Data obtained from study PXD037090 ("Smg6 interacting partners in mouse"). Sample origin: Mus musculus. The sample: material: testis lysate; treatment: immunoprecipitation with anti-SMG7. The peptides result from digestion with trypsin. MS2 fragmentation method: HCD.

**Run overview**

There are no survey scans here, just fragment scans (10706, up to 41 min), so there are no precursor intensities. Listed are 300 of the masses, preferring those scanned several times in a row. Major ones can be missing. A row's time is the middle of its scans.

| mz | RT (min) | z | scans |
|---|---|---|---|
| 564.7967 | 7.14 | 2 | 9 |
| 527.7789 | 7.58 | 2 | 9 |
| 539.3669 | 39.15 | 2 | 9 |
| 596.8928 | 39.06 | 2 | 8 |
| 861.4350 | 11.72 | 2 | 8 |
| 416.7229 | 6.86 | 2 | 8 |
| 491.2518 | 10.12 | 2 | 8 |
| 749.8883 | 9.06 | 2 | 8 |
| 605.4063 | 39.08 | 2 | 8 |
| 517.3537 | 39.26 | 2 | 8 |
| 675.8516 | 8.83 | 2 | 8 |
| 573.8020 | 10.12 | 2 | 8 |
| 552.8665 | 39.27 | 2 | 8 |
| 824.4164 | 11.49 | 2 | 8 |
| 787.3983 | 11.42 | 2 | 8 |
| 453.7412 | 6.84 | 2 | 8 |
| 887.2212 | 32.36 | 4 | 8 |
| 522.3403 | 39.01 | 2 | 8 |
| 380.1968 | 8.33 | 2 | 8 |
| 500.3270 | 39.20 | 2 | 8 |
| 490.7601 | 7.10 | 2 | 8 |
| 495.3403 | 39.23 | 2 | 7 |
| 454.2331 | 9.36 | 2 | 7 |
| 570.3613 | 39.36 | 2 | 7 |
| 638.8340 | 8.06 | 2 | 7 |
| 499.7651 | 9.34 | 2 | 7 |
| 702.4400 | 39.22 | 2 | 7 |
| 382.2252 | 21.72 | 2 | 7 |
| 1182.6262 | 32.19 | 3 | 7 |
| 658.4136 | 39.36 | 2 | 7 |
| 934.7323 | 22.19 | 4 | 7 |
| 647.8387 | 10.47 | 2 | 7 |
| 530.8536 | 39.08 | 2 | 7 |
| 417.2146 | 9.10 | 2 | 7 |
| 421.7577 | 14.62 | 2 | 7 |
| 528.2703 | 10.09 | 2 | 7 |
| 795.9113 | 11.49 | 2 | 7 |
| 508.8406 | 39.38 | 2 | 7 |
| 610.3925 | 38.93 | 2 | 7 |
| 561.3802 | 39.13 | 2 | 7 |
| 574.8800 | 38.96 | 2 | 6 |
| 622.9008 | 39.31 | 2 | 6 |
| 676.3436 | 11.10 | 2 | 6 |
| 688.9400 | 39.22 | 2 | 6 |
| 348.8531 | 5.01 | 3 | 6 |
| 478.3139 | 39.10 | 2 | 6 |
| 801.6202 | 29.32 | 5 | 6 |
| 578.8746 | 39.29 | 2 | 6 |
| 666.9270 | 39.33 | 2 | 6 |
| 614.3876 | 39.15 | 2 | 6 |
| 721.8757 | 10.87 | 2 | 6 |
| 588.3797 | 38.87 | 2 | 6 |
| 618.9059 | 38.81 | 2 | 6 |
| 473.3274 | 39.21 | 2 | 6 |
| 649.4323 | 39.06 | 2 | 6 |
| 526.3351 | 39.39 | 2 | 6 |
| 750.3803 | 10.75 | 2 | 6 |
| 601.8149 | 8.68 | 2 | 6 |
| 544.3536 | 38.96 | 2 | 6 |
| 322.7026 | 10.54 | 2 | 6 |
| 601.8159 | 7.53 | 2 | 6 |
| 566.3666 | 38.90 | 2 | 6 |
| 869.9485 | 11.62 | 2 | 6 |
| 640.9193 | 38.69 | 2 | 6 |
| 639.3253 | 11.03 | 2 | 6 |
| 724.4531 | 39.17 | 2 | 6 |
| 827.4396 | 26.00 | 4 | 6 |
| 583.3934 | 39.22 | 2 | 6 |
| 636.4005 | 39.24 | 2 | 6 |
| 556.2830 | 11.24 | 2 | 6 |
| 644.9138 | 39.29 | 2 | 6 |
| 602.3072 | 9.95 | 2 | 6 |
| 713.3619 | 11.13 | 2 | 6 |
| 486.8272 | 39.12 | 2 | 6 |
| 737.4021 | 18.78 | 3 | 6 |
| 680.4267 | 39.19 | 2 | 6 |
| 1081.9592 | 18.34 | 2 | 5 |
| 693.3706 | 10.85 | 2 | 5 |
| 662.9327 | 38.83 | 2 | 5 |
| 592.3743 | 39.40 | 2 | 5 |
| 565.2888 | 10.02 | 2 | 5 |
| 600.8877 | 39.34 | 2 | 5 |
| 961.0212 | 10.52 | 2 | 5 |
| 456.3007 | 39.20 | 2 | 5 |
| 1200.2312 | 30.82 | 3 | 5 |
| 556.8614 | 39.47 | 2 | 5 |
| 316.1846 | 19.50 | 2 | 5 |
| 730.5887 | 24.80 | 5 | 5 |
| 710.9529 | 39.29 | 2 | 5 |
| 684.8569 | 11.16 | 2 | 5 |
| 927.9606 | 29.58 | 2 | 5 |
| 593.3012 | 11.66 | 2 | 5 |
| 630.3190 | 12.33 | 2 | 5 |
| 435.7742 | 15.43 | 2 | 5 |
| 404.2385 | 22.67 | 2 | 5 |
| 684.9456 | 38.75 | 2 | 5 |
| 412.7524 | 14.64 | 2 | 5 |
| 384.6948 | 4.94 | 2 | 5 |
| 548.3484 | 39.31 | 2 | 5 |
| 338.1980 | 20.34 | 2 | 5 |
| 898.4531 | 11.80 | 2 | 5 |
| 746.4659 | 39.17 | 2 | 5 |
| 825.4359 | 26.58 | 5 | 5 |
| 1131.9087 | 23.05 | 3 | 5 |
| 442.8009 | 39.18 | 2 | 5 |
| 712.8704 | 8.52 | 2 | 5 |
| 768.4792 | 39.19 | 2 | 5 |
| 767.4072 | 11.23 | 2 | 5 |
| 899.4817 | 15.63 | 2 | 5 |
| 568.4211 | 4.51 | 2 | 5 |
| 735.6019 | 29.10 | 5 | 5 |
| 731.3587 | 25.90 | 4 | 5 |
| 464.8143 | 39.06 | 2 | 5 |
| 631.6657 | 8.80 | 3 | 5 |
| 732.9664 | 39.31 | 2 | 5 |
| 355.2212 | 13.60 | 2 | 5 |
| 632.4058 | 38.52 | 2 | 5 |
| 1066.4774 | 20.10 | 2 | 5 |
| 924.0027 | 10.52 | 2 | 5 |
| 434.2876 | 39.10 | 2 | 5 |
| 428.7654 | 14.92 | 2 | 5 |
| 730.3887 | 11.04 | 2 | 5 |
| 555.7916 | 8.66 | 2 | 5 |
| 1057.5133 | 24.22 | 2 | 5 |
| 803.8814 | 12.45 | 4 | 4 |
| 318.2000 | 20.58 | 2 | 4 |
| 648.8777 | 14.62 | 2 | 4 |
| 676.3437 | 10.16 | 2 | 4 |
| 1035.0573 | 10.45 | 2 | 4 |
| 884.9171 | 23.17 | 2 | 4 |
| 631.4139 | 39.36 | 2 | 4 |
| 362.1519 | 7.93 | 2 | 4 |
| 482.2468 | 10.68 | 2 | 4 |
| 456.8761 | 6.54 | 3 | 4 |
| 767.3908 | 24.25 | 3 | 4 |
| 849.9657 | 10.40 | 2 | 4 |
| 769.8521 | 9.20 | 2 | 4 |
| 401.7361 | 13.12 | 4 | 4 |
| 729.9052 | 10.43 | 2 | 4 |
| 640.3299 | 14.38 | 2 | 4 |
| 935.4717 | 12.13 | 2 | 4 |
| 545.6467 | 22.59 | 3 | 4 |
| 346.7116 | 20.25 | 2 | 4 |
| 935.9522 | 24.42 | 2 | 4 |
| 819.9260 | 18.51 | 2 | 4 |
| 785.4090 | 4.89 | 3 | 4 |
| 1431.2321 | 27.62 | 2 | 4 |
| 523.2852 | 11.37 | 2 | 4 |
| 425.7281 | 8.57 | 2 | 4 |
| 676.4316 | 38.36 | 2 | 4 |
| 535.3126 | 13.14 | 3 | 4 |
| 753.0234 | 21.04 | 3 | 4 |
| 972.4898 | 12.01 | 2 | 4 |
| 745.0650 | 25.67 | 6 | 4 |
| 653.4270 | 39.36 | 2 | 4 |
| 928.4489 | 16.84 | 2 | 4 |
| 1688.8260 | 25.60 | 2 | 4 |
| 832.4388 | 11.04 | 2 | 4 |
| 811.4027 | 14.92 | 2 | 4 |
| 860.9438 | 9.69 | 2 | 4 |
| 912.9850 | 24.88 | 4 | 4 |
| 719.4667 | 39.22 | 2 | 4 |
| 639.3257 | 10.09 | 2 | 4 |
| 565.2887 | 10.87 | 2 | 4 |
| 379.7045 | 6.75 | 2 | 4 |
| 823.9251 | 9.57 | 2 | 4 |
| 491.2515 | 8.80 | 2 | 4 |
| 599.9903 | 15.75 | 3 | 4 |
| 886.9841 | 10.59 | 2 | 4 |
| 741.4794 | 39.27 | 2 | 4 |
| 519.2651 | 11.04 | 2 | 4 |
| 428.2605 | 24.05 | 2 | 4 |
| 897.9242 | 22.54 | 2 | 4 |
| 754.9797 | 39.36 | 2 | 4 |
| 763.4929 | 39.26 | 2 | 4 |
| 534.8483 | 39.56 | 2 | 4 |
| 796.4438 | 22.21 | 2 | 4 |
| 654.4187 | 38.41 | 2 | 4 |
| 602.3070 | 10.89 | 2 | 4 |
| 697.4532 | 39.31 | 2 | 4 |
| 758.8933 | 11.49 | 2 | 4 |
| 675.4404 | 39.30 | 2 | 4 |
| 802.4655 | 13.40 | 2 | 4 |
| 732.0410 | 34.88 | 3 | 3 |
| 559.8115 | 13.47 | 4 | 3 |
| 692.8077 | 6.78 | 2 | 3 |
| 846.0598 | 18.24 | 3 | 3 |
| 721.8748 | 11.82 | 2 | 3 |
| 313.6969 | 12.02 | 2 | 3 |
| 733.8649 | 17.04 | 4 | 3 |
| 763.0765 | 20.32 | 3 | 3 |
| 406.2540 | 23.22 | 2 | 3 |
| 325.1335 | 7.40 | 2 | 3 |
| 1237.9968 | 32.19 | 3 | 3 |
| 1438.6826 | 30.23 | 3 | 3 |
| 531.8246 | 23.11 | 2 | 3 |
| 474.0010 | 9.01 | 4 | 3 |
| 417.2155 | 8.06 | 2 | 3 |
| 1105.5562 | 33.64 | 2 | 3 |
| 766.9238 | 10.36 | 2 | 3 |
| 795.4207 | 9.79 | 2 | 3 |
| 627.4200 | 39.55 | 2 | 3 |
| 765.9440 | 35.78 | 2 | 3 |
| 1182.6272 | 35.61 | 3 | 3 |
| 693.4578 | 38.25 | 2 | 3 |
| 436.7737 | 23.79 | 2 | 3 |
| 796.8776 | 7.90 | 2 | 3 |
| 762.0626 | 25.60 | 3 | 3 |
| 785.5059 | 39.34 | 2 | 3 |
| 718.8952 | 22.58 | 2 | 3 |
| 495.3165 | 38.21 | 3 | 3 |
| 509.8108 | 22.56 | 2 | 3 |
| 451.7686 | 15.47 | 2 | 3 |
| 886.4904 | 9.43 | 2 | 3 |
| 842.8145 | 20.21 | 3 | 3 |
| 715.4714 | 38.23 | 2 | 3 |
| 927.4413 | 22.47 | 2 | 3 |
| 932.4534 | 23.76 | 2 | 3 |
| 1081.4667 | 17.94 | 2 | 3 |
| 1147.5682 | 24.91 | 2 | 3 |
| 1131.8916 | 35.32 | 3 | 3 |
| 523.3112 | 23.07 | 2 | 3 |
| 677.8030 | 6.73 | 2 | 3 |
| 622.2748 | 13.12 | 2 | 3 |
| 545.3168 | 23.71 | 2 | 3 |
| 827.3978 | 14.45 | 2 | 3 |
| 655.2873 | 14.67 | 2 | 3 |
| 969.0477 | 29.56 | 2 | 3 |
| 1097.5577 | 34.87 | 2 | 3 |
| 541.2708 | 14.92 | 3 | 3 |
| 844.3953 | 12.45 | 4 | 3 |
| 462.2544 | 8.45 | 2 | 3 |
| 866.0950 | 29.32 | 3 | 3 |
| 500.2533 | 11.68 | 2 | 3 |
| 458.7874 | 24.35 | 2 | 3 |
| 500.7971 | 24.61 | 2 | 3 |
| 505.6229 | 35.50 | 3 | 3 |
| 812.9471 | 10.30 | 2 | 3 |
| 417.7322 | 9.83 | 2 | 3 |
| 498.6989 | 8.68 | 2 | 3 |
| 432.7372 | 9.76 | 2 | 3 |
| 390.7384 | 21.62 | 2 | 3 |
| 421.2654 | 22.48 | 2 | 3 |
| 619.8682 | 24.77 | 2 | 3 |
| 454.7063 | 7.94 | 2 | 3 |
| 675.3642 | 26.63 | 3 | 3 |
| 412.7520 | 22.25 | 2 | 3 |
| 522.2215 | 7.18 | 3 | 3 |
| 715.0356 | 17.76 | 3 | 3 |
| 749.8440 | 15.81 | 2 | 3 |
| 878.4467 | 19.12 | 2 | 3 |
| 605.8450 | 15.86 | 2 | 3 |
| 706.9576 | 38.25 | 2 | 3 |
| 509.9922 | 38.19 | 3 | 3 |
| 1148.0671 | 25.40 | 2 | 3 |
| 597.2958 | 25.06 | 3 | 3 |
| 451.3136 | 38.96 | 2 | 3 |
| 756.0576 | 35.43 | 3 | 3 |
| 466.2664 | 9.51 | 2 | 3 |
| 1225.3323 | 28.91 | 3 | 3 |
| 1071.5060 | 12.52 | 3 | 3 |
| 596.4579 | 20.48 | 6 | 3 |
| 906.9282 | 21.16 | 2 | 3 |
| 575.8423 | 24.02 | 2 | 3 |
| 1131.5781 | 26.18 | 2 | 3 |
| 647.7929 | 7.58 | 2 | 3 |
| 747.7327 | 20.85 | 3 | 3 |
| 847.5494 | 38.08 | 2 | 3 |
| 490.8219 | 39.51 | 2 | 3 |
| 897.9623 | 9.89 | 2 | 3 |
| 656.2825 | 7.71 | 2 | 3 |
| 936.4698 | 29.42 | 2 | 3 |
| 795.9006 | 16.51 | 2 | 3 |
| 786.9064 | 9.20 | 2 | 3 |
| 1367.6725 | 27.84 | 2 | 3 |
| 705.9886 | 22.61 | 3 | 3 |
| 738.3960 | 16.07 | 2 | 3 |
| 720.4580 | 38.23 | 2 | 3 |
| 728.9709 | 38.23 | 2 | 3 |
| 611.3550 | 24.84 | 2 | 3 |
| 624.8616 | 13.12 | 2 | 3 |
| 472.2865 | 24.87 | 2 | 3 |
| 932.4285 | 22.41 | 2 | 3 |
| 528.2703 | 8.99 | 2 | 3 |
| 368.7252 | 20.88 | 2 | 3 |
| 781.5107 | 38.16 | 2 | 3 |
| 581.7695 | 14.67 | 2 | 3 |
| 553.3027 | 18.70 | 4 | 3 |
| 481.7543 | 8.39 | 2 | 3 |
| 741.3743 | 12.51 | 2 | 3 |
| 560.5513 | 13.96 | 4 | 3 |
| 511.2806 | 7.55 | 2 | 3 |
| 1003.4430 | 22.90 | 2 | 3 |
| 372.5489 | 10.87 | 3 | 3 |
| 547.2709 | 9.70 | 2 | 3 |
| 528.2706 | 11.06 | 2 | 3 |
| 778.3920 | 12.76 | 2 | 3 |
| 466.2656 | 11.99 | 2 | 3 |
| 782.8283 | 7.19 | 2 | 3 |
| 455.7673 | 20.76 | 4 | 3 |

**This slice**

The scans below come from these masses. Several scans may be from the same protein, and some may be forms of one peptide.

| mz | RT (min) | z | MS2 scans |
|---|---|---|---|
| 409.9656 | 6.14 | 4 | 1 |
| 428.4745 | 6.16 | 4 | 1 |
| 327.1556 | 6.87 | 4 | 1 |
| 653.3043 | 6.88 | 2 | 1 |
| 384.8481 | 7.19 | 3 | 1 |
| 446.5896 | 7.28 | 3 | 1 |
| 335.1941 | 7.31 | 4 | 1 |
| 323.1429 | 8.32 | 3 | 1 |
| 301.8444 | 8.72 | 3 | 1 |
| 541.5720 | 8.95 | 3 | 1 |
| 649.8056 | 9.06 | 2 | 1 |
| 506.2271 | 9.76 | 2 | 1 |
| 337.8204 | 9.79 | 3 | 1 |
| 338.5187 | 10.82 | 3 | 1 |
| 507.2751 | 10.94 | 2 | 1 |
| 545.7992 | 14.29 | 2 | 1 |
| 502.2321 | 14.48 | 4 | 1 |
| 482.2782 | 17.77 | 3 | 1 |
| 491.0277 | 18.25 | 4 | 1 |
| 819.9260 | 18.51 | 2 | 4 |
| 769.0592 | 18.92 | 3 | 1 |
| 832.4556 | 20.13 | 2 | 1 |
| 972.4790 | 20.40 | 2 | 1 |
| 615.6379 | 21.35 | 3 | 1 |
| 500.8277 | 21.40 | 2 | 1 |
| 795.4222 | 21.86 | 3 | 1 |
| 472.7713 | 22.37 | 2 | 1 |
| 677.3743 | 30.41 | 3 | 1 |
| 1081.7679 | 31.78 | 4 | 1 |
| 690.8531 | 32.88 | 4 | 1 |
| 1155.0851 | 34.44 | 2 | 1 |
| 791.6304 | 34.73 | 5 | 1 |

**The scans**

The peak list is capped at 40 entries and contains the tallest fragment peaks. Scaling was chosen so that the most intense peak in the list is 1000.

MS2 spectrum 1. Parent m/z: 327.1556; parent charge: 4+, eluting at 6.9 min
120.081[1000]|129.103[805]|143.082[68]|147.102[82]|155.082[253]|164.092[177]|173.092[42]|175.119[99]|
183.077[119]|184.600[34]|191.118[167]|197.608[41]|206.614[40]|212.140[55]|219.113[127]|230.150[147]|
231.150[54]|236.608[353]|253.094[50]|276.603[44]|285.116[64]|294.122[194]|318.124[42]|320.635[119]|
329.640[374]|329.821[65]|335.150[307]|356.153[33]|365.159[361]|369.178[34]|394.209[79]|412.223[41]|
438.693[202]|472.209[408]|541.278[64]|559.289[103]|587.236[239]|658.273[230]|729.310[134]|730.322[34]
Labelled peaks: y1 +R 175.119 | y2 +C[+57.0215] 335.150 | y3 +H 472.209 | y3++ 236.608 | y4 +D 587.236 | y4++ 294.122 | y5 +A 658.273 | y5++ 329.640 | y6 +A 729.310 | y6++ 365.159 | y7++ +F 438.693 | y9+++ +TK 369.178 | y2-NH3 318.124 | y4-H2O++ 285.116 | y5-H2O++ 320.635 | y6-H2O++ 356.153 | b2-H2O 183.077 | b4-H2O 412.223 | b4-H2O++ 206.614 | b5-H2O 559.289 | a2 173.092 | int(AA) 143.082 | int(FA-CO) 191.118 | int(TK-H2O) 212.140 | int(FA) 219.113 | int(TK) 230.150 | int(DH) 253.094 | immonium F 120.081
Candidate: EATKFAADHC[+57.0215]R - very strong, 99%

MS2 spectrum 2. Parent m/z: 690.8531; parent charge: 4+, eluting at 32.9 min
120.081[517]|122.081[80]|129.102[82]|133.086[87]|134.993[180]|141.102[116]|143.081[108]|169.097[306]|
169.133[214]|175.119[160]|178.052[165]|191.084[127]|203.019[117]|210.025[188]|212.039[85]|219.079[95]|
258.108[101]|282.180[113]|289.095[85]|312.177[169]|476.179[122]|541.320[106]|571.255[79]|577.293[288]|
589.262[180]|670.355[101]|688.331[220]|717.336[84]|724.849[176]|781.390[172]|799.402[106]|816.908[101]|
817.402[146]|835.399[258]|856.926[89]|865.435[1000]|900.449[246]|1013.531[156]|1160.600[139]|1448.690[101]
Labelled peaks: y1 +R 175.119 | y2 +H 312.177 | y4 +TK 541.320 | y5 +E 670.355 | y6 +E 799.402 | y7 +T 900.449 | y8 +L 1013.531 | y9 +F 1160.600 | y11 +C[+57.0215]Q 1448.690 | y11++ 724.849 | y12++ +I 781.390 | y13++ +A 816.908 | y14++ +P 865.435 | y14+++ 577.293 | b2 +SM 219.079 | b4 +EQ 476.179 | b5 +I 589.262 | b6 +V 688.331 | b7 +F 835.399 | y14-NH3++ 856.926 | b5-H2O 571.255 | a2 191.084 | int(PA-CO) 141.102 | int(PA) 169.097 | int(EQ) 258.108 | int(PAI) 282.180 | int(C[+57.0215]Q) 289.095 | int(PAIC[+57.0215]QF) 717.336 | immonium F 120.081
Candidate: SMEQIVFPVPAIC[+57.0215]QFLTEETKHR - very strong, 99%

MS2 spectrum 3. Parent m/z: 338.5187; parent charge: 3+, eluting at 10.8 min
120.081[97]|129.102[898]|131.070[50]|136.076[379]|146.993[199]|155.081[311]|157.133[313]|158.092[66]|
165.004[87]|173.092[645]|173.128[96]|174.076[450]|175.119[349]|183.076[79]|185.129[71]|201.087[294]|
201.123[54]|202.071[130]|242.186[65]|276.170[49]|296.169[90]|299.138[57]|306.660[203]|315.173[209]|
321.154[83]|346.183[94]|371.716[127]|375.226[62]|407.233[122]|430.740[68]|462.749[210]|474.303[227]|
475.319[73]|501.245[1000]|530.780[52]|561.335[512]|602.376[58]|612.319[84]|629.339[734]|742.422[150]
Labelled peaks: y1 +R 175.119 | y3 +YY 501.245 | y4 +K 629.339 | y4++ 315.173 | y5 +L 742.422 | y5++ 371.716 | y6++ +A 407.233 | b2 +AE 201.087 | y1-NH3 158.092 | y2-NH3 321.154 | y4-NH3 612.319 | y4-NH3++ 306.660 | y7-H2O++ 462.749 | b2-H2O 183.076 | a2 173.092 | int(AL-CO) 157.133 | int(AL) 185.129 | int(LK) 242.186 | immonium Y 136.076
Candidate: AEALKYYR - very strong, 99%

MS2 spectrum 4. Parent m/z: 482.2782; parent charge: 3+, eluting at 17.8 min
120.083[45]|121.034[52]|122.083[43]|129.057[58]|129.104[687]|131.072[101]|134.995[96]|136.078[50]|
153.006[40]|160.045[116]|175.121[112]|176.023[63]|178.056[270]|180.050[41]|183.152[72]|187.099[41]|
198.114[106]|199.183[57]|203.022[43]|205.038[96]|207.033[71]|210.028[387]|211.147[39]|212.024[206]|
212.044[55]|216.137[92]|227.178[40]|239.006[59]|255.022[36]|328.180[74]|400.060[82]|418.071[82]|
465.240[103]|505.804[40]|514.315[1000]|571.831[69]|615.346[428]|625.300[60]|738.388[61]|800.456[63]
Labelled peaks: y1 +R 175.121 | y8++ 514.315 | y9++ +D 571.831 | y10++ +S 615.346 | b2 +SK 216.137 | y6-NH3 800.456 | y8-NH3++ 505.804
Candidate: SKSDPIMLLRER - strong, 90%

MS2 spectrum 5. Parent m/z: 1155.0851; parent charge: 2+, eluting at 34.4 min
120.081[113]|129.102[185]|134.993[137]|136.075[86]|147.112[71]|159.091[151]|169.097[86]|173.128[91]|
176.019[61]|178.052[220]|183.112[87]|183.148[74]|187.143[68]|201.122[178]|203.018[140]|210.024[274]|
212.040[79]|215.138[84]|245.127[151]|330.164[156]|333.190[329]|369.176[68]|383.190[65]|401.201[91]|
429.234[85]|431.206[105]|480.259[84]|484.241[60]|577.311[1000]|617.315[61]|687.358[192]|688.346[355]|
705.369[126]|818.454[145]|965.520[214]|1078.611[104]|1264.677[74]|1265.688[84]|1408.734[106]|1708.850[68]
Labelled peaks: y1 +K 147.112 | y2 +W 333.190 | y3 +F 480.259 | y4 +P 577.311 | y5 +Q 705.369 | y6 +I 818.454 | y7 +F 965.520 | y8 +L 1078.611 | y9 +W 1264.677 | y11 +GS 1408.734 | y14 +GNE 1708.850 | b2 +VT 201.122 | b4 +LD 429.234 | y1-H2O 129.102 | y5-NH3 688.346 | b2-H2O 183.112 | a2 173.128 | int(TL-CO) 187.143 | int(TL) 215.138 | int(PF) 245.127 | int(TLD) 330.164 | int(TLDA) 401.201 | int(PFW) 431.206 | immonium F 120.081 | immonium W 159.091 | y9 M+1 1265.688
Candidate: VTLDATGNEGSWLFIQPFWK - very strong, 99%

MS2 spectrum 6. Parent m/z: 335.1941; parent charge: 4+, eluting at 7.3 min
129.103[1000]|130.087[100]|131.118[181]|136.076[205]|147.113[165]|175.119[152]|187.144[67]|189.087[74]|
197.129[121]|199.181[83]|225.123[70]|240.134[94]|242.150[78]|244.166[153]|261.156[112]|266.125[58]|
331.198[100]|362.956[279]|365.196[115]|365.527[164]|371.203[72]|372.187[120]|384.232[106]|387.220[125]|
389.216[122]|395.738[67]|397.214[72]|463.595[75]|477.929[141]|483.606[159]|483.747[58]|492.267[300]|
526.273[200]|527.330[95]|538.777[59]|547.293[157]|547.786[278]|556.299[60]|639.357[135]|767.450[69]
Labelled peaks: y1 +K 147.113 | y3 +GG 261.156 | y4 +Q 389.216 | y5 +H 526.273 | y6 +I 639.357 | y7 +K 767.450 | y7++ 384.232 | y9++ +SE 492.267 | y10++ +Q 556.299 | y10+++ 371.203 | y1-H2O 129.103 | y1-NH3 130.087 | y4-NH3 372.187 | y10-H2O++ 547.293 | y10-NH3++ 547.786 | a2 199.181
Candidate: ILQSEKIHQGGK - very strong, 99%

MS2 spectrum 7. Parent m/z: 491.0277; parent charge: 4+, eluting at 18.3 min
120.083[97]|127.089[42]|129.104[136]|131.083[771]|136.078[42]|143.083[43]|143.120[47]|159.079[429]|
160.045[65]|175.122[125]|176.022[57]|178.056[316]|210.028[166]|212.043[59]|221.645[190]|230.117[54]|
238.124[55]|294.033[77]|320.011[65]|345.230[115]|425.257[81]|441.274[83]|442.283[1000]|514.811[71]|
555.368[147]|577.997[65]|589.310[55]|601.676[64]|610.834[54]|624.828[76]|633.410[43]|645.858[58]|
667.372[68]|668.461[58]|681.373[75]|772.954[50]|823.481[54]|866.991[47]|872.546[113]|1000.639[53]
Labelled peaks: y1 +R 175.122 | y3 +GL 345.230 | y4 +P 442.283 | y4++ 221.645 | y5 +I 555.368 | y6 +I 668.461 | y8 +GF 872.546 | y9 +K 1000.639 | y11++ +HK 633.410 | y15+++ 577.997 | y16+++ +A 601.676 | b2 +SA 159.079 | b3 +A 230.117 | y4-NH3 425.257 | a2 131.083 | int(AA) 143.083 | immonium F 120.083 | immonium Y 136.078
Candidate: SAASTDYHKKGFIIPGLR - strong, 90%

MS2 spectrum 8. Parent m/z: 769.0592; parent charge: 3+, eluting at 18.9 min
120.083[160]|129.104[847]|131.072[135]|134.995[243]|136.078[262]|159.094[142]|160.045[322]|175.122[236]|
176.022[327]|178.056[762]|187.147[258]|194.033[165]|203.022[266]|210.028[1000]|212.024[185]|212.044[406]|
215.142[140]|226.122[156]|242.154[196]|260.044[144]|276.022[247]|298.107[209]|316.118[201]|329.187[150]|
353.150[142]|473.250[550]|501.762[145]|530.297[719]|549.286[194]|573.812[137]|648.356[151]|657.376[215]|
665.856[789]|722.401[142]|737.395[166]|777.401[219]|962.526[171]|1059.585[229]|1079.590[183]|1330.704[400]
Labelled peaks: y1 +R 175.122 | y6 657.376 | y9 +PAH 962.526 | y10 +P 1059.585 | y10++ 530.297 | y11++ +S 573.812 | y13 +PS 1330.704 | y13++ 665.856 | y14++ +I 722.401 | b3 +EAD 316.118 | b3-H2O 298.107 | int(SIQ) 329.187
Candidate: EADMSSIQIPSSPPAHGSPQLR - strong, 90%

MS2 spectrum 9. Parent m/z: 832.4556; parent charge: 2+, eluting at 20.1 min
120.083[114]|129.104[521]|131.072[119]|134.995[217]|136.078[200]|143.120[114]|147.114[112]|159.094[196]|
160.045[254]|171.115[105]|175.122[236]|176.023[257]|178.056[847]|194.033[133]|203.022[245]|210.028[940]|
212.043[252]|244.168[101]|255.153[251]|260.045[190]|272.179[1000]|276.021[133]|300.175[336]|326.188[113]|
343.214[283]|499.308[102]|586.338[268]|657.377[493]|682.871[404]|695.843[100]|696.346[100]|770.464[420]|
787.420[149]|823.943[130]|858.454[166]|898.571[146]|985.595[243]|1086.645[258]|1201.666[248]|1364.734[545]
Labelled peaks: y1 +R 175.122 | y3 +PA 343.214 | y5 +GV 499.308 | y6 +S 586.338 | y7 +A 657.377 | y8 +L 770.464 | y10 +SK 985.595 | y11 +T 1086.645 | y12 +D 1201.666 | y13 +Y 1364.734 | y13++ 682.871 | b2 +WI 300.175 | y3-NH3 326.188 | a2 272.179 | parent-NH3++ 823.943 | immonium Y 136.078 | immonium W 159.094
Candidate: WIYDTSKLASGVPAR - strong, 90%

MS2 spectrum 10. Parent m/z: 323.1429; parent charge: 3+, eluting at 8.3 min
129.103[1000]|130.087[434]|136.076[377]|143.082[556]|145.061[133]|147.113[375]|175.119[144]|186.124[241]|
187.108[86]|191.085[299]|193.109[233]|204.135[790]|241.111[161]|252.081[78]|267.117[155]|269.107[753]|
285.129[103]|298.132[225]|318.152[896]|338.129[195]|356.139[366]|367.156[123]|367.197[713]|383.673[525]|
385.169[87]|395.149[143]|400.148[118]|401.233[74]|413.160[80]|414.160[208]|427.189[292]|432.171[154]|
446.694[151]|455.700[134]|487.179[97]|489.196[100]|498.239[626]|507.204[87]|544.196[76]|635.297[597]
Labelled peaks: y1 +K 147.113 | y2 +G 204.135 | y3 +Y 367.197 | y4 +M 498.239 | y5 +H 635.297 | y5++ 318.152 | y6++ +M 383.673 | y7++ +S 427.189 | y7+++ 285.129 | y8++ +G 455.700 | y1-H2O 129.103 | y1-NH3 130.087 | y2-H2O 186.124 | y2-NH3 187.108 | y4-NH3++ 241.111 | y8-H2O++ 446.694 | int(GS) 145.061 | int(MH) 269.107 | int(SMH-H2O) 338.129 | int(SMH) 356.139 | int(MHM) 400.148 | int(GSMH) 413.160 | int(HMY) 432.171 | int(SMHM) 487.179 | int(HMYG) 489.196 | immonium Y 136.076
Candidate: GGSMHMYGK - very strong, 99%

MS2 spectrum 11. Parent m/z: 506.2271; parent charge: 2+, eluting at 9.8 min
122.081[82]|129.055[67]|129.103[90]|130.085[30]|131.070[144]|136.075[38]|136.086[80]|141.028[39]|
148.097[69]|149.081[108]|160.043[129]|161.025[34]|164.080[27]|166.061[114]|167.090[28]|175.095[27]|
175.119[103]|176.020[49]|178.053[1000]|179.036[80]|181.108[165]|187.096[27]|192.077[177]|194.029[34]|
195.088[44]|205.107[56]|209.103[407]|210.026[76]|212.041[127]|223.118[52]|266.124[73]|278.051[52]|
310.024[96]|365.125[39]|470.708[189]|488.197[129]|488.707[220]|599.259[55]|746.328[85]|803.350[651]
Labelled peaks: y1 +R 175.119 | y4 +C[+57.0215]YT 599.259 | y5 +F 746.328 | y6 +G 803.350 | y7++ +H 470.708 | b2 +AH 209.103 | b3 +G 266.124 | a2 181.108 | int(GFC[+57.0215]) 365.125 | immonium Y 136.075
Candidate: AHGFC[+57.0215]YTR - very strong, 99%

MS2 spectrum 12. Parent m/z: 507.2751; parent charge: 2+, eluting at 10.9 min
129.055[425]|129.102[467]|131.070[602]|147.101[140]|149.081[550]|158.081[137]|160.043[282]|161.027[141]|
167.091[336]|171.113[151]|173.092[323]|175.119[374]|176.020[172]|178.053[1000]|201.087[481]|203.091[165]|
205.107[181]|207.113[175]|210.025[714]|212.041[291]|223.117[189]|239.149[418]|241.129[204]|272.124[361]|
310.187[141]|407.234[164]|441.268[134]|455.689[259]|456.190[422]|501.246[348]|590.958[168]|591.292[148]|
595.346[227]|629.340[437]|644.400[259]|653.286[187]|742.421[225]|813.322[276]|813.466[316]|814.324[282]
The same neutral mass as scan 3, at another charge and at about the same time. Recurring here: that scan's b2, y1, y3, y4, y5 and y6++.
Labelled peaks: y1 +R 175.119 | y3 +YY 501.246 | y4 +K 629.340 | y5 +L 742.421 | y6 +A 813.466 | y6++ 407.234 | b2 +AE 201.087 | b3 +A 272.124 | a2 173.092
Candidate: AEALKYYR - very strong, 99%

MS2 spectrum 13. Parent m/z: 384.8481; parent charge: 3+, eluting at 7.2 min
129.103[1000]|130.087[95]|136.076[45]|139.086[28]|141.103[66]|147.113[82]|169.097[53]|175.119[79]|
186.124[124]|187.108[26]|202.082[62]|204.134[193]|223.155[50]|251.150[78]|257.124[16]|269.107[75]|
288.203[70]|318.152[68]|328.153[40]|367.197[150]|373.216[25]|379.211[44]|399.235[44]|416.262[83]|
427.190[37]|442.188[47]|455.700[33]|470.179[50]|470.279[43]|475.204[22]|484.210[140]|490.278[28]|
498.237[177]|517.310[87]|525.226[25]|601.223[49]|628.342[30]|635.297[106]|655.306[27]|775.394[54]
Compared with scan 10, the neutral mass is about 185.12 Da heavier. The peaks in common include that scan's y1, y2, y3, y4, y5, y5++, y7++ and y8++.
Labelled peaks: y1 +K 147.113 | y2 +G 204.134 | y3 +Y 367.197 | y4 +M 498.237 | y5 +H 635.297 | y5++ 318.152 | y7++ +SM 427.190 | y8++ +G 455.700 | y9++ +G 484.210 | b2 +GK 186.124 | b7 655.306 | b7++ 328.153 | b9++ +MY 475.204 | y1-H2O 129.103 | y1-NH3 130.087 | y2-NH3 187.108 | b2-NH3 169.097 | int(GGS) 202.082 | immonium Y 136.076
Candidate: GKGGSMHMYGK - very strong, 99%

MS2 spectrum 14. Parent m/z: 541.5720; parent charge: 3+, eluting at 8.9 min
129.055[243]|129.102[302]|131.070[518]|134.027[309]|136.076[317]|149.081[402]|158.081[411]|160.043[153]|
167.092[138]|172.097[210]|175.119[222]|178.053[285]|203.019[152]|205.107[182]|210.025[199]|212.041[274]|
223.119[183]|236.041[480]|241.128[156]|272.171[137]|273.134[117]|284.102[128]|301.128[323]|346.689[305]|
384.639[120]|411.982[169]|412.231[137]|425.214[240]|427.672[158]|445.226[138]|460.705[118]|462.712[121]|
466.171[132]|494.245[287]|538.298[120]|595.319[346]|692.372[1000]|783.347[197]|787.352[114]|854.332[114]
Labelled peaks: y1 +R 175.119 | y3 +SY 425.214 | y4 +I 538.298 | y5 +G 595.319 | y6 +P 692.372 | y6++ 346.689 | b2 +YH 301.128 | b8++ 466.171 | a2 273.134 | immonium Y 136.076
Candidate: YHGHSM[+15.9949]SDPGISYR - strong, 90%

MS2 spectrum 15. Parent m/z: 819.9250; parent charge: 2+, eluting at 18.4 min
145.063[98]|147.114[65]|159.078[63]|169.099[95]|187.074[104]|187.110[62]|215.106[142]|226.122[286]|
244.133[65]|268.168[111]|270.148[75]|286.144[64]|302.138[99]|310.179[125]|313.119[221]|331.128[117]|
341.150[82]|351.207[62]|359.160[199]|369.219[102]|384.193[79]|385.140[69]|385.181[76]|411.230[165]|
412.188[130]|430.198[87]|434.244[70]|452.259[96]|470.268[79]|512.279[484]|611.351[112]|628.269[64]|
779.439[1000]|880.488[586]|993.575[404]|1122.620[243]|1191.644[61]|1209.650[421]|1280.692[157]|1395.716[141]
Labelled peaks: no ion series assigned
Candidate: unassigned

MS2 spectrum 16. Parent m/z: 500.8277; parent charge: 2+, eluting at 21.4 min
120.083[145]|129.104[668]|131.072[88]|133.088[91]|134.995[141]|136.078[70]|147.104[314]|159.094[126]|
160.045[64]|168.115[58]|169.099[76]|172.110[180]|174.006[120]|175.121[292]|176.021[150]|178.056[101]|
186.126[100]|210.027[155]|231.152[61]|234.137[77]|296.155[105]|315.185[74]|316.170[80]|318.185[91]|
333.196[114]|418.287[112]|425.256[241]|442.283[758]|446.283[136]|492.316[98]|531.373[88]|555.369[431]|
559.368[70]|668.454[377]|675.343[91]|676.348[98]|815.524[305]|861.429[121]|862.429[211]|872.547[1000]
Relative to scan 7, this peptide measures about 960.44 Da lighter. Shared peaks include that scan's y1, y4, y5, y6 and y8.
Labelled peaks: y1 +R 175.121 | y4 +PGL 442.283 | y5 +I 555.369 | y6 +I 668.454 | y7 +F 815.524 | y8 +G 872.547 | b2 +KG 186.126 | b3 +F 333.196 | b4 +I 446.283 | b5 +I 559.368 | y4-NH3 425.256 | b2-H2O 168.115 | b2-NH3 169.099 | b3-H2O 315.185 | b3-NH3 316.170 | a4 418.287 | a5 531.373 | parent-NH3++ 492.316 | int(GFI) 318.185 | immonium F 120.083
Candidate: KGFIIPGLR - strong, 90%

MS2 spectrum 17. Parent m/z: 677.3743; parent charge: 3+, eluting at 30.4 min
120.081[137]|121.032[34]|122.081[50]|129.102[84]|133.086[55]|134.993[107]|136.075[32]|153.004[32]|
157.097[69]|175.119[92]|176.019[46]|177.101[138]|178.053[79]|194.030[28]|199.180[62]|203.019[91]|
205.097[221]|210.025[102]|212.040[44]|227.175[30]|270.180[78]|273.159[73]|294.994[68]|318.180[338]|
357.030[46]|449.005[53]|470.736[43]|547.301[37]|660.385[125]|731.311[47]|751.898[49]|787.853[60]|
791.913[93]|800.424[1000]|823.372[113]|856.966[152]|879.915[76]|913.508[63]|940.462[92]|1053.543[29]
Labelled peaks: y1 +R 175.119 | y4 +LC[+57.0215]V 547.301 | y5 +I 660.385 | y13++ 751.898 | y14++ +P 800.424 | y15++ +I 856.966 | y16++ +I 913.508 | b2 +GF 205.097 | b3 +I 318.180 | y14-NH3++ 791.913 | a2 177.101 | int(II-CO) 199.180 | int(II) 227.175 | immonium F 120.081
Candidate: GFIIPGLRVNGMDILC[+57.0215]VR - strong, 90%

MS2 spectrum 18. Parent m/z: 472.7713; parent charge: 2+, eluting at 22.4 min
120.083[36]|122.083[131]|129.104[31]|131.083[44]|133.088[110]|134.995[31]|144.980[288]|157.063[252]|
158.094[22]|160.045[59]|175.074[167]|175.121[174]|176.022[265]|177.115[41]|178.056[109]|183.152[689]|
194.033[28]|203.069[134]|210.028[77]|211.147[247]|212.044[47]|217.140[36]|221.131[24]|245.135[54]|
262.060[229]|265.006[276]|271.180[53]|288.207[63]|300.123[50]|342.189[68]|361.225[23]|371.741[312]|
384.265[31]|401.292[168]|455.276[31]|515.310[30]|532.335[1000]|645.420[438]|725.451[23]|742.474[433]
Labelled peaks: y1 +R 175.121 | y2 +L 288.207 | y3 +L 401.292 | y4 +M 532.335 | y5 +I 645.420 | y6 +P 742.474 | y6++ 371.741 | b2 +SD 203.069 | b3 +P 300.123 | y1-NH3 158.094 | y2-NH3 271.180 | y3-NH3 384.265 | y4-NH3 515.310 | y6-NH3 725.451 | a2 175.074 | int(PI-CO) 183.152 | int(PI) 211.147 | int(IM-CO) 217.140 | int(IM) 245.135 | int(PIM) 342.189 | int(PIML) 455.276
Candidate: SDPIMLLR - strong, 90%

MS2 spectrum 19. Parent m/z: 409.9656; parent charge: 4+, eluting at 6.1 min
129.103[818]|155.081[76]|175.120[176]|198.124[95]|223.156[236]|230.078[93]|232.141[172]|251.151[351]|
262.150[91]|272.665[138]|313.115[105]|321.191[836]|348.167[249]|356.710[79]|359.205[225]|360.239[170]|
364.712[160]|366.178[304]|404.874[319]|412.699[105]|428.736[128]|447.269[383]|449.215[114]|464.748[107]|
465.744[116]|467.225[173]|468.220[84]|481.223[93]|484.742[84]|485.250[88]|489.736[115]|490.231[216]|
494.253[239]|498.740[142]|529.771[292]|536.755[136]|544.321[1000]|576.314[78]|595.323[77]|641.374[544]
Labelled peaks: y1 +R 175.120 | y2 +G 232.141 | y3 +K 360.239 | y4 +S 447.269 | y5 +P 544.321 | y5++ 272.665 | y6 +P 641.374 | y6++ 321.191 | y7++ +A 356.710 | y9++ +DT 464.748 | b2 +HL 251.151 | b3 +D 366.178 | b4 +T 467.225 | b5 +K 595.323 | b7++ +ND 412.699 | b9++ +TA 498.740 | b3-H2O 348.167 | b4-H2O 449.215 | b9-H2O++ 489.736 | b9-NH3++ 490.231 | a2 223.156 | int(ND) 230.078
Candidate: HLDTKNDTAPPSKGR - very strong, 99%

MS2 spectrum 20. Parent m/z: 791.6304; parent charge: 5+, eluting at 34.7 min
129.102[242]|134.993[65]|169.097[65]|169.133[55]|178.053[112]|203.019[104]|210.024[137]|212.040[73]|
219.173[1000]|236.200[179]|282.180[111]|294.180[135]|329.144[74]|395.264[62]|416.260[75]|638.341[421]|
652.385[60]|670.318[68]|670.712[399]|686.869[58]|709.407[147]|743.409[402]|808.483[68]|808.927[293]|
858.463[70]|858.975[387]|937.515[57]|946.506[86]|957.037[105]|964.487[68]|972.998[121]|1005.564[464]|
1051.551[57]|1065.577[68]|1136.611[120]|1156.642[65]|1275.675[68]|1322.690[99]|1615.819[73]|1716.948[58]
Labelled peaks: y4 416.260 | y6 +HV 652.385 | y7 +G 709.407 | y8 +V 808.483 | y9 +E 937.515 | y10 +Q 1065.577 | y11 +A 1136.611 | y12 +W 1322.690 | y16 1716.948 | y16++ 858.975 | y18++ +PV 957.037 | y19++ +P 1005.564 | y19+++ 670.712 | b13 1275.675 | b13++ 638.341 | b14++ +P 686.869 | b15++ +I 743.409 | b16++ +M 808.927 | b17++ +V 858.463 | b19++ +ND 972.998 | b19-NH3++ 964.487 | int(PA) 169.097 | int(PAL) 282.180 | int(PPV) 294.180 | int(VND) 329.144 | int(PALL) 395.264 | int(PIMVND) 670.318
Candidate: NSKPEAGARPPAVPIMVNDPPVPALLWAQEVGHVLAGR - strong, 90%

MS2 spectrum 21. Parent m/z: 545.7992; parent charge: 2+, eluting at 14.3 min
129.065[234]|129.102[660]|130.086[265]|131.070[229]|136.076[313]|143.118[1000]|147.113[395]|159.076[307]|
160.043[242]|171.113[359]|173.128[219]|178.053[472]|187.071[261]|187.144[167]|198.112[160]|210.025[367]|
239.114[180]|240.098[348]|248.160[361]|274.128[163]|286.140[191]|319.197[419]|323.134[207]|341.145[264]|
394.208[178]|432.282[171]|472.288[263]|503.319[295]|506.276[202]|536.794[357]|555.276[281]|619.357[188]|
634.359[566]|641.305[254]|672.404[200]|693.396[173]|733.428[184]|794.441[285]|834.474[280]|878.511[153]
Labelled peaks: y1 +K 147.113 | y2 +T 248.160 | y3 +A 319.197 | y4 +I 432.282 | y5 +A 503.319 | y6 +M 634.359 | y7 +V 733.428 | y8 +T 834.474 | y1-H2O 129.102 | y1-NH3 130.086 | b2-H2O 239.114 | b2-NH3 240.098 | b3-NH3 341.145 | b6-H2O 641.305 | parent-H2O++ 536.794
Candidate: QQTVMAIATK - very strong, 99%

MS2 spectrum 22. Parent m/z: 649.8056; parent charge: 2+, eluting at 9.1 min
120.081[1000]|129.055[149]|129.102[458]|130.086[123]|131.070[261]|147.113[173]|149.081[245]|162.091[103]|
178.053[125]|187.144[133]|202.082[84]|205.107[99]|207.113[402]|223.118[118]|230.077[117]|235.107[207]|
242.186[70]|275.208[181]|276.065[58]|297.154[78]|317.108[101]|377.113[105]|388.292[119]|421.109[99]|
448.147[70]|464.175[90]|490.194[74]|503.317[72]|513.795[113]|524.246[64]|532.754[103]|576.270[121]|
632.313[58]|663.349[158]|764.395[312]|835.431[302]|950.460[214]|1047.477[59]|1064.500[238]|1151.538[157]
Labelled peaks: y1 +K 147.113 | y2 +K 275.208 | y3 +I 388.292 | y4 +D 503.317 | y5 +C[+57.0215] 663.349 | y6 +T 764.395 | y7 +A 835.431 | y8 +D 950.460 | y9 +N 1064.500 | y9++ 532.754 | y10 +S 1151.538 | y10++ 576.270 | b2 +FS 235.107 | b4 +ND 464.175 | y1-H2O 129.102 | y1-NH3 130.086 | y9-NH3 1047.477 | y9-NH3++ 524.246 | a2 207.113 | int(SN) 202.082 | int(ND) 230.077 | int(IK) 242.186 | int(C[+57.0215]D) 276.065 | int(SND) 317.108 | int(TC[+57.0215]D) 377.113 | int(DATC[+57.0215]) 448.147 | int(TC[+57.0215]DI) 490.194 | immonium F 120.081
Candidate: FSNDATC[+57.0215]DIKK - very strong, 99%

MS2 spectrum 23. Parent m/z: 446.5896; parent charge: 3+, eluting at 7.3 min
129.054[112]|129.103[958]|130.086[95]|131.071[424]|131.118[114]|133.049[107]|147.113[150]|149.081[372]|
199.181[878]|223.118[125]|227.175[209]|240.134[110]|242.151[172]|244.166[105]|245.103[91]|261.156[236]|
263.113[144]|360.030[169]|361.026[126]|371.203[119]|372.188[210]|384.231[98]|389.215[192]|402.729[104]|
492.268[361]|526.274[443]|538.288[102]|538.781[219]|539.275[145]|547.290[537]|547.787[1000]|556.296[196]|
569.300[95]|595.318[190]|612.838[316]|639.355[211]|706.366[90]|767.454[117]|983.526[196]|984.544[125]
The same neutral mass as scan 6, in a different charge state and at about the same time. Recurring here: scan 6's y3, y4, y5, y6, y7, y7++, y9++ and y10++.
Labelled peaks: y1 +K 147.113 | y3 +GG 261.156 | y4 +Q 389.215 | y5 +H 526.274 | y6 +I 639.355 | y7 +K 767.454 | y7++ 384.231 | y9 +SE 983.526 | y9++ 492.268 | y10++ +Q 556.296 | y11++ +L 612.838 | b2 +IL 227.175 | y1-H2O 129.103 | y1-NH3 130.086 | y4-H2O 371.203 | y4-NH3 372.188 | y10-H2O++ 547.290 | y10-NH3++ 547.787 | a2 199.181 | int(LQ) 242.151
Candidate: ILQSEKIHQGGK - very strong, 99%

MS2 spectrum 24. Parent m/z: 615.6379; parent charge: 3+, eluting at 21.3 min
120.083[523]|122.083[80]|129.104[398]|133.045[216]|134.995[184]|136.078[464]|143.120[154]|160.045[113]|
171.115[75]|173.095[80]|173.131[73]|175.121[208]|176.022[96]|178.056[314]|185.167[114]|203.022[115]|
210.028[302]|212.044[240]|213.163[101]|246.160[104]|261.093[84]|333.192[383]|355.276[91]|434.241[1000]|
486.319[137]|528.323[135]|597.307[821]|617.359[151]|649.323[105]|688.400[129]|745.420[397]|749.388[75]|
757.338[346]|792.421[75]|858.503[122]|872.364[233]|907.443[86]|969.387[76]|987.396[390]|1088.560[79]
Labelled peaks: y1 +R 175.121 | y2 +A 246.160 | y3 +S 333.192 | y4 +T 434.241 | y5 +Y 597.307 | y6 +C[+57.0215] 757.338 | y7 +D 872.364 | y8 +D 987.396 | b3 +KLL 355.276 | b4 +M 486.319 | b5 +M 617.359 | b6 +A 688.400 | b7 +G 745.420 | b8 +I 858.503 | b10 +DD 1088.560 | y8-H2O 969.387 | int(GI-CO) 143.120 | int(GI) 171.115 | immonium C(cam) 133.045 | immonium Y 136.078
Candidate: KLLMMAGIDDC[+57.0215]YTSAR - strong, 90%

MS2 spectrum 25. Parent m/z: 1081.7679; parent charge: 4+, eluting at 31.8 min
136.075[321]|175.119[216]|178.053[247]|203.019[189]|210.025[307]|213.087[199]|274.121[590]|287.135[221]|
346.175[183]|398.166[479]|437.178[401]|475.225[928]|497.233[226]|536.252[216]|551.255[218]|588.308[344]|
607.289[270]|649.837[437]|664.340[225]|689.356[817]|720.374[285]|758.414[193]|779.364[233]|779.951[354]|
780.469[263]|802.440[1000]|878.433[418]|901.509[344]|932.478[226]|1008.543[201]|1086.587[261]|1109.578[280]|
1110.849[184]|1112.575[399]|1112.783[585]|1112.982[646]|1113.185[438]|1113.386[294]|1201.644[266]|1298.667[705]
Labelled peaks: y1 +R 175.119 | y4 +GNE 475.225 | y5 +I 588.308 | y6 +T 689.356 | y7 +I 802.440 | y8 +V 901.509 | y10 +GQ 1086.587 | y12 +PD 1298.667 | y12++ 649.837 | b2 +LC[+57.0215] 274.121 | b4 +YV 536.252 | b5 +A 607.289 | b6 +L 720.374 | y2-NH3 287.135 | int(PD) 213.087 | int(PDGQ) 398.166 | int(PDGQV) 497.233 | immonium Y 136.075
Candidate: LC[+57.0215]YVALDFENEM[+15.9949]ATAASSSSLEKSYELPDGQVITIGNER - strong, 90%

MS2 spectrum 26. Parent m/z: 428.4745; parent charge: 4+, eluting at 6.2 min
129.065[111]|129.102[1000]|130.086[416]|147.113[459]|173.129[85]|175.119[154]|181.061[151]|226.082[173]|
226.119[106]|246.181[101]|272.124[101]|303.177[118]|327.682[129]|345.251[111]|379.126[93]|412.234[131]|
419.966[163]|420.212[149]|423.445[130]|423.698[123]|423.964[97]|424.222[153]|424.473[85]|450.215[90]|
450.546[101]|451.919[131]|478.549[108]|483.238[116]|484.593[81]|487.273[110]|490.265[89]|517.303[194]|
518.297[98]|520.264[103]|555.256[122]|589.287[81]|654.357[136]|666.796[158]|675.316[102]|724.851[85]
Labelled peaks: y1 +K 147.113 | y2 +V 246.181 | y3 +V 345.251 | y3++ 173.129 | y5 +GD 517.303 | y6 +H 654.357 | y6++ 327.682 | y12+++ 451.919 | y13+++ +D 490.265 | y1-H2O 129.102 | y1-NH3 130.086 | b2-NH3 226.082 | b9-H2O++ 520.264 | b10-NH3++ 589.287 | parent-NH3++++ 424.222 | int(GDV) 272.124 | parent-NH3++++ M+1 424.473
Candidate: QNDTENKKVHGDVVK - very strong, 99%

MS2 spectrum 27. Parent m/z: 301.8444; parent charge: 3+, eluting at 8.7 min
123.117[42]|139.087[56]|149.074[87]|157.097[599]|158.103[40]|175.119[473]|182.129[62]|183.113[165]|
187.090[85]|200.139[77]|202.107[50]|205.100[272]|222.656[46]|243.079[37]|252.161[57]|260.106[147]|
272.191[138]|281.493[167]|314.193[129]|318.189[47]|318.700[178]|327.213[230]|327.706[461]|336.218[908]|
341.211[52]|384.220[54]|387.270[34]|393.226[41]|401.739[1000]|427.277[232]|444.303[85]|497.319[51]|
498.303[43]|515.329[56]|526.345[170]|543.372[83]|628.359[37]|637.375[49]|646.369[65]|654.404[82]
Labelled peaks: y1 +R 175.119 | y3 +IR 444.303 | y3++ 222.656 | y4 +V 543.372 | y4++ 272.191 | y5++ +Q 336.218 | y6++ +M 401.739 | y2-NH3 314.193 | y3-NH3 427.277 | y4-NH3 526.345 | y5-NH3 654.404 | y5-NH3++ 327.706 | y6-NH3++ 393.226 | a2 205.100 | int(MQ) 260.106 | int(QVIR) 497.319
Candidate: TMQVIRR - very strong, 99%

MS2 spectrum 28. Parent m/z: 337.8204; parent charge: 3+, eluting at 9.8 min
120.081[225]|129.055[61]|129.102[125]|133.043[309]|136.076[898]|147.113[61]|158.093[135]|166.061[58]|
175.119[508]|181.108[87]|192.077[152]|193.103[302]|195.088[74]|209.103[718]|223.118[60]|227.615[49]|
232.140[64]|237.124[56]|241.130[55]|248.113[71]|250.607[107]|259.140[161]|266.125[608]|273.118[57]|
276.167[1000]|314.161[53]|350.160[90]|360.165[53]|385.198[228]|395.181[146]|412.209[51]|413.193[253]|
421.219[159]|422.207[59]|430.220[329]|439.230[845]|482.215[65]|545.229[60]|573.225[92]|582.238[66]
The same neutral mass as scan 11, in a different charge state and at about the same time. Recurring here: that scan's b2, b3 and y1.
Labelled peaks: y1 +R 175.119 | y2 +T 276.167 | y3 +Y 439.230 | b2 +AH 209.103 | b3 +G 266.125 | b4 +F 413.193 | b5 +C[+57.0215] 573.225 | y1-NH3 158.093 | y2-NH3 259.140 | y3-H2O 421.219 | y3-NH3 422.207 | y4-NH3 582.238 | b3-H2O 248.113 | b4-H2O 395.181 | a2 181.108 | a4 385.198 | a5 545.229 | int(HG) 195.088 | immonium F 120.081 | immonium C(cam) 133.043 | immonium Y 136.076
Candidate: AHGFC[+57.0215]YTR - very strong, 99%

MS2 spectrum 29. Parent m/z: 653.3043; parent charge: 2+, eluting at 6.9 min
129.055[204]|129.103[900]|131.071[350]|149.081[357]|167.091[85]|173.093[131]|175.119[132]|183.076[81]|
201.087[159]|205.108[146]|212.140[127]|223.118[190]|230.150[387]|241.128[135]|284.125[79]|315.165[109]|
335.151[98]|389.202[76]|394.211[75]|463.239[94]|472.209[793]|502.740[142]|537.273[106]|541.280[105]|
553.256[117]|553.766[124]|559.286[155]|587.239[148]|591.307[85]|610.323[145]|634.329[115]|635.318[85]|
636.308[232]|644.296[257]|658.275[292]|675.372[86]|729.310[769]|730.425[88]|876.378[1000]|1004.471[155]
Same neutral mass as scan 1, in a different charge state and at about the same time. The peaks in common include scan 1's y1, y2, y3, y4, y5 and y6.
Labelled peaks: y1 +R 175.119 | y2 +C[+57.0215] 335.151 | y3 +H 472.209 | y4 +D 587.239 | y5 +A 658.275 | y6 +A 729.310 | y7 +F 876.378 | y8 +K 1004.471 | y8++ 502.740 | b2 +EA 201.087 | b2-H2O 183.076 | b3-H2O 284.125 | b5-H2O 559.286 | a2 173.093 | parent-H2O++ 644.296 | int(TK-H2O) 212.140 | int(TK) 230.150
Candidate: EATKFAADHC[+57.0215]R - very strong, 99%

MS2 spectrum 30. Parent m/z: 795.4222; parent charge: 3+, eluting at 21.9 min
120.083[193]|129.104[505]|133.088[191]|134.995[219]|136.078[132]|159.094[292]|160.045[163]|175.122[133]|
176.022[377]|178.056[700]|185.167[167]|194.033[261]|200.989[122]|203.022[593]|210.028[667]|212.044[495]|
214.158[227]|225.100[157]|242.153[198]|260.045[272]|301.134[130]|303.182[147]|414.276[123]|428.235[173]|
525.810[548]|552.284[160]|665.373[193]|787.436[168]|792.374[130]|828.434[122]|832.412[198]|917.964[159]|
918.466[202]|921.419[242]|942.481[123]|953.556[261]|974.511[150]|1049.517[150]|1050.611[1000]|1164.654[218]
Labelled peaks: y1 +R 175.122 | y2 +Q 303.182 | y6 792.374 | y7 +E 921.419 | y8 +K 1049.517 | y15++ 917.964 | y16++ +L 974.511 | a2 185.167 | y15++ M+1 918.466
Candidate: LVSHLTSQLNELKEQMTEQR - strong, 90%

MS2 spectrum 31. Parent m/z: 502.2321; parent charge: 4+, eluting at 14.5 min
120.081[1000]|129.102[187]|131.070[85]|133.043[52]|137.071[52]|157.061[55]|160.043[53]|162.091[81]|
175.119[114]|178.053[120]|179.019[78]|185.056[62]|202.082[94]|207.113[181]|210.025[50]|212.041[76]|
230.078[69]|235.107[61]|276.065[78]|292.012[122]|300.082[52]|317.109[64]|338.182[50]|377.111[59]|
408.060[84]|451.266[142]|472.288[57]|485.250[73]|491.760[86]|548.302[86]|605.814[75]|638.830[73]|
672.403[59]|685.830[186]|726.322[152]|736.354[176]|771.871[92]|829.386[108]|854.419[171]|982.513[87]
Relative to scan 22, this peptide measures about 707.30 Da heavier. The peaks in common include that scan's b2. Shifted by that mass: scan 22's y1 to 854.419 (y6 here), y2 to 982.513 (y7 here).
Labelled peaks: y1 +R 175.119 | y2 +Y 338.182 | y3 +L 451.266 | y5 +C[+57.0215]D 726.322 | y6 +K 854.419 | y7 +K 982.513 | y7++ 491.760 | y8++ +I 548.302 | y9++ +D 605.814 | y10++ +C[+57.0215] 685.830 | y11++ +T 736.354 | y12++ +A 771.871 | y13++ +D 829.386 | b2 +FS 235.107 | a2 207.113 | int(SN) 202.082 | int(ND) 230.078 | int(C[+57.0215]D) 276.065 | int(SND) 317.109 | int(TC[+57.0215]D) 377.111 | immonium F 120.081 | immonium C(cam) 133.043
Candidate: FSNDATC[+57.0215]DIKKC[+57.0215]DLYR - very strong, 99%

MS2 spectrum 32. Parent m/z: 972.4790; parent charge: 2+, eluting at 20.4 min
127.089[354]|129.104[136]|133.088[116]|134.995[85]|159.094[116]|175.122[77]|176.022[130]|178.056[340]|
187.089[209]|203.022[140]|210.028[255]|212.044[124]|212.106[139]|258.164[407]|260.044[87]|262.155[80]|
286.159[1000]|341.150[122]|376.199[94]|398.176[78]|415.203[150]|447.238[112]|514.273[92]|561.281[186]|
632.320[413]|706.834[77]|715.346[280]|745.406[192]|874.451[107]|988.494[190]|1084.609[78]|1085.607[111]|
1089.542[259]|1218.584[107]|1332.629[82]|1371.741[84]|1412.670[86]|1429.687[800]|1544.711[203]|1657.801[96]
Labelled peaks: y1 +R 175.122 | y15 1544.711 | b9 874.451 | b10 +N 988.494 | b15 1412.670 | b15++ 706.834
Candidate: ISAQGRSSSNVNGGPELDR - weak, 40%; alternatively DPGRIRC[+57.0215]TGAFASPGEPR - very weak, 20%

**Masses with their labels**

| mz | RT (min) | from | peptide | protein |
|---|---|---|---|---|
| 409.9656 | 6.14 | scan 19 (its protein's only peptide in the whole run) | HLDTKNDTAPPSKGR | Spag1 (rests on one peptide) |
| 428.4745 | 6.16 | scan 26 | QNDTENKKVHGDVVK | Itpr3 |
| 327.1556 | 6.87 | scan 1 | EATKFAADHC[+57.0215]R | Pdha2 |
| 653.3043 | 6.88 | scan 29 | EATKFAADHC[+57.0215]R | Pdha2 |
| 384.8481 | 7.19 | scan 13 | GKGGSMHMYGK | Pdha2 |
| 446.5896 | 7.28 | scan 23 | ILQSEKIHQGGK | Piwil1 |
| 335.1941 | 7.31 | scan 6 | ILQSEKIHQGGK | Piwil1 |
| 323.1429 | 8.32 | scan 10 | GGSMHMYGK | Pdha2 |
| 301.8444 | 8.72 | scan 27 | TMQVIRR | Pdha2 |
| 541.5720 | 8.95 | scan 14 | YHGHSM[+15.9949]SDPGISYR | Pdha2 |
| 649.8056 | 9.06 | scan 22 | FSNDATC[+57.0215]DIKK | Pdha2 |
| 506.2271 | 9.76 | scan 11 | AHGFC[+57.0215]YTR | Pdha2 |
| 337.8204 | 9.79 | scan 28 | AHGFC[+57.0215]YTR | Pdha2 |
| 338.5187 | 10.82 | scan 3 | AEALKYYR | Pdha2 |
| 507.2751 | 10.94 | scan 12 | AEALKYYR | Pdha2 |
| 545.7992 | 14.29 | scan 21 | QQTVMAIATK | Piwil1 |
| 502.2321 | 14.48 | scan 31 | FSNDATC[+57.0215]DIKKC[+57.0215]DLYR | Pdha2 |
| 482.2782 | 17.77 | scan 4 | SKSDPIMLLRER | Pdha2 |
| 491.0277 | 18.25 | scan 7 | SAASTDYHKKGFIIPGLR | Pdha2 |
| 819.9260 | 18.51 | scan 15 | unknown | - |
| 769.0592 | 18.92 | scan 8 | EADMSSIQIPSSPPAHGSPQLR | Ppp6r1 |
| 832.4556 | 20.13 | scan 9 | WIYDTSKLASGVPAR | Igkv4-70 |
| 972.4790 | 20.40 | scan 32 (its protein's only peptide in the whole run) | ISAQGRSSSNVNGGPELDR (only a guess) | Dclk2, if the peptide is right (rests on one peptide) |
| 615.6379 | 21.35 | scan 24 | KLLMMAGIDDC[+57.0215]YTSAR | Rps2 |
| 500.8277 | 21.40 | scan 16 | KGFIIPGLR | Pdha2 |
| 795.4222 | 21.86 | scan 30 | LVSHLTSQLNELKEQMTEQR | Itpr3 |
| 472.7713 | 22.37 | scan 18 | SDPIMLLR | Pdha2 |
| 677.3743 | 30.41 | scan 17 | GFIIPGLRVNGMDILC[+57.0215]VR | Pdha2 |
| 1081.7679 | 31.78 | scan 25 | LC[+57.0215]YVALDFENEM[+15.9949]ATAASSSSLEKSYELPDGQVITIGNER | Acta1 (or a close relative) |
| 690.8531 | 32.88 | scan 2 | SMEQIVFPVPAIC[+57.0215]QFLTEETKHR | Itpr3 |
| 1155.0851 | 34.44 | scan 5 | VTLDATGNEGSWLFIQPFWK | Itpr3 |
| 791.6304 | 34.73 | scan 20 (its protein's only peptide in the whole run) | NSKPEAGARPPAVPIMVNDPPVPALLWAQEVGHVLAGR | Bscl2 (rests on one peptide) |

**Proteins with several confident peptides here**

- Scans 1, 3, 4, 7, 10, 11, 12, 13, 14, 16, 17, 18, 22, 27, 28, 29 and 31: 14 peptides of Pyruvate dehydrogenase E1 component subunit alpha, testis-specific form, mitochondrial (Pdha2, P35487). These scans cover residues 31-46, 60-74, 121-128, 149-159, 237-275, 290-303 and 313-324 of its 391 residues.
- Scans 2, 5, 26 and 30: 4 peptides of Inositol 1,4,5-trisphosphate-gated calcium channel ITPR3 (Itpr3, P70227). These scans cover residues 103-117, 150-169, 2131-2153 and 2634-2653 of its 2670 residues.
- Scans 6, 21 and 23: 2 peptides of Piwi-like protein 1 (Piwil1, Q9JMB7). These scans cover residues 457-468 and 595-604 of its 862 residues.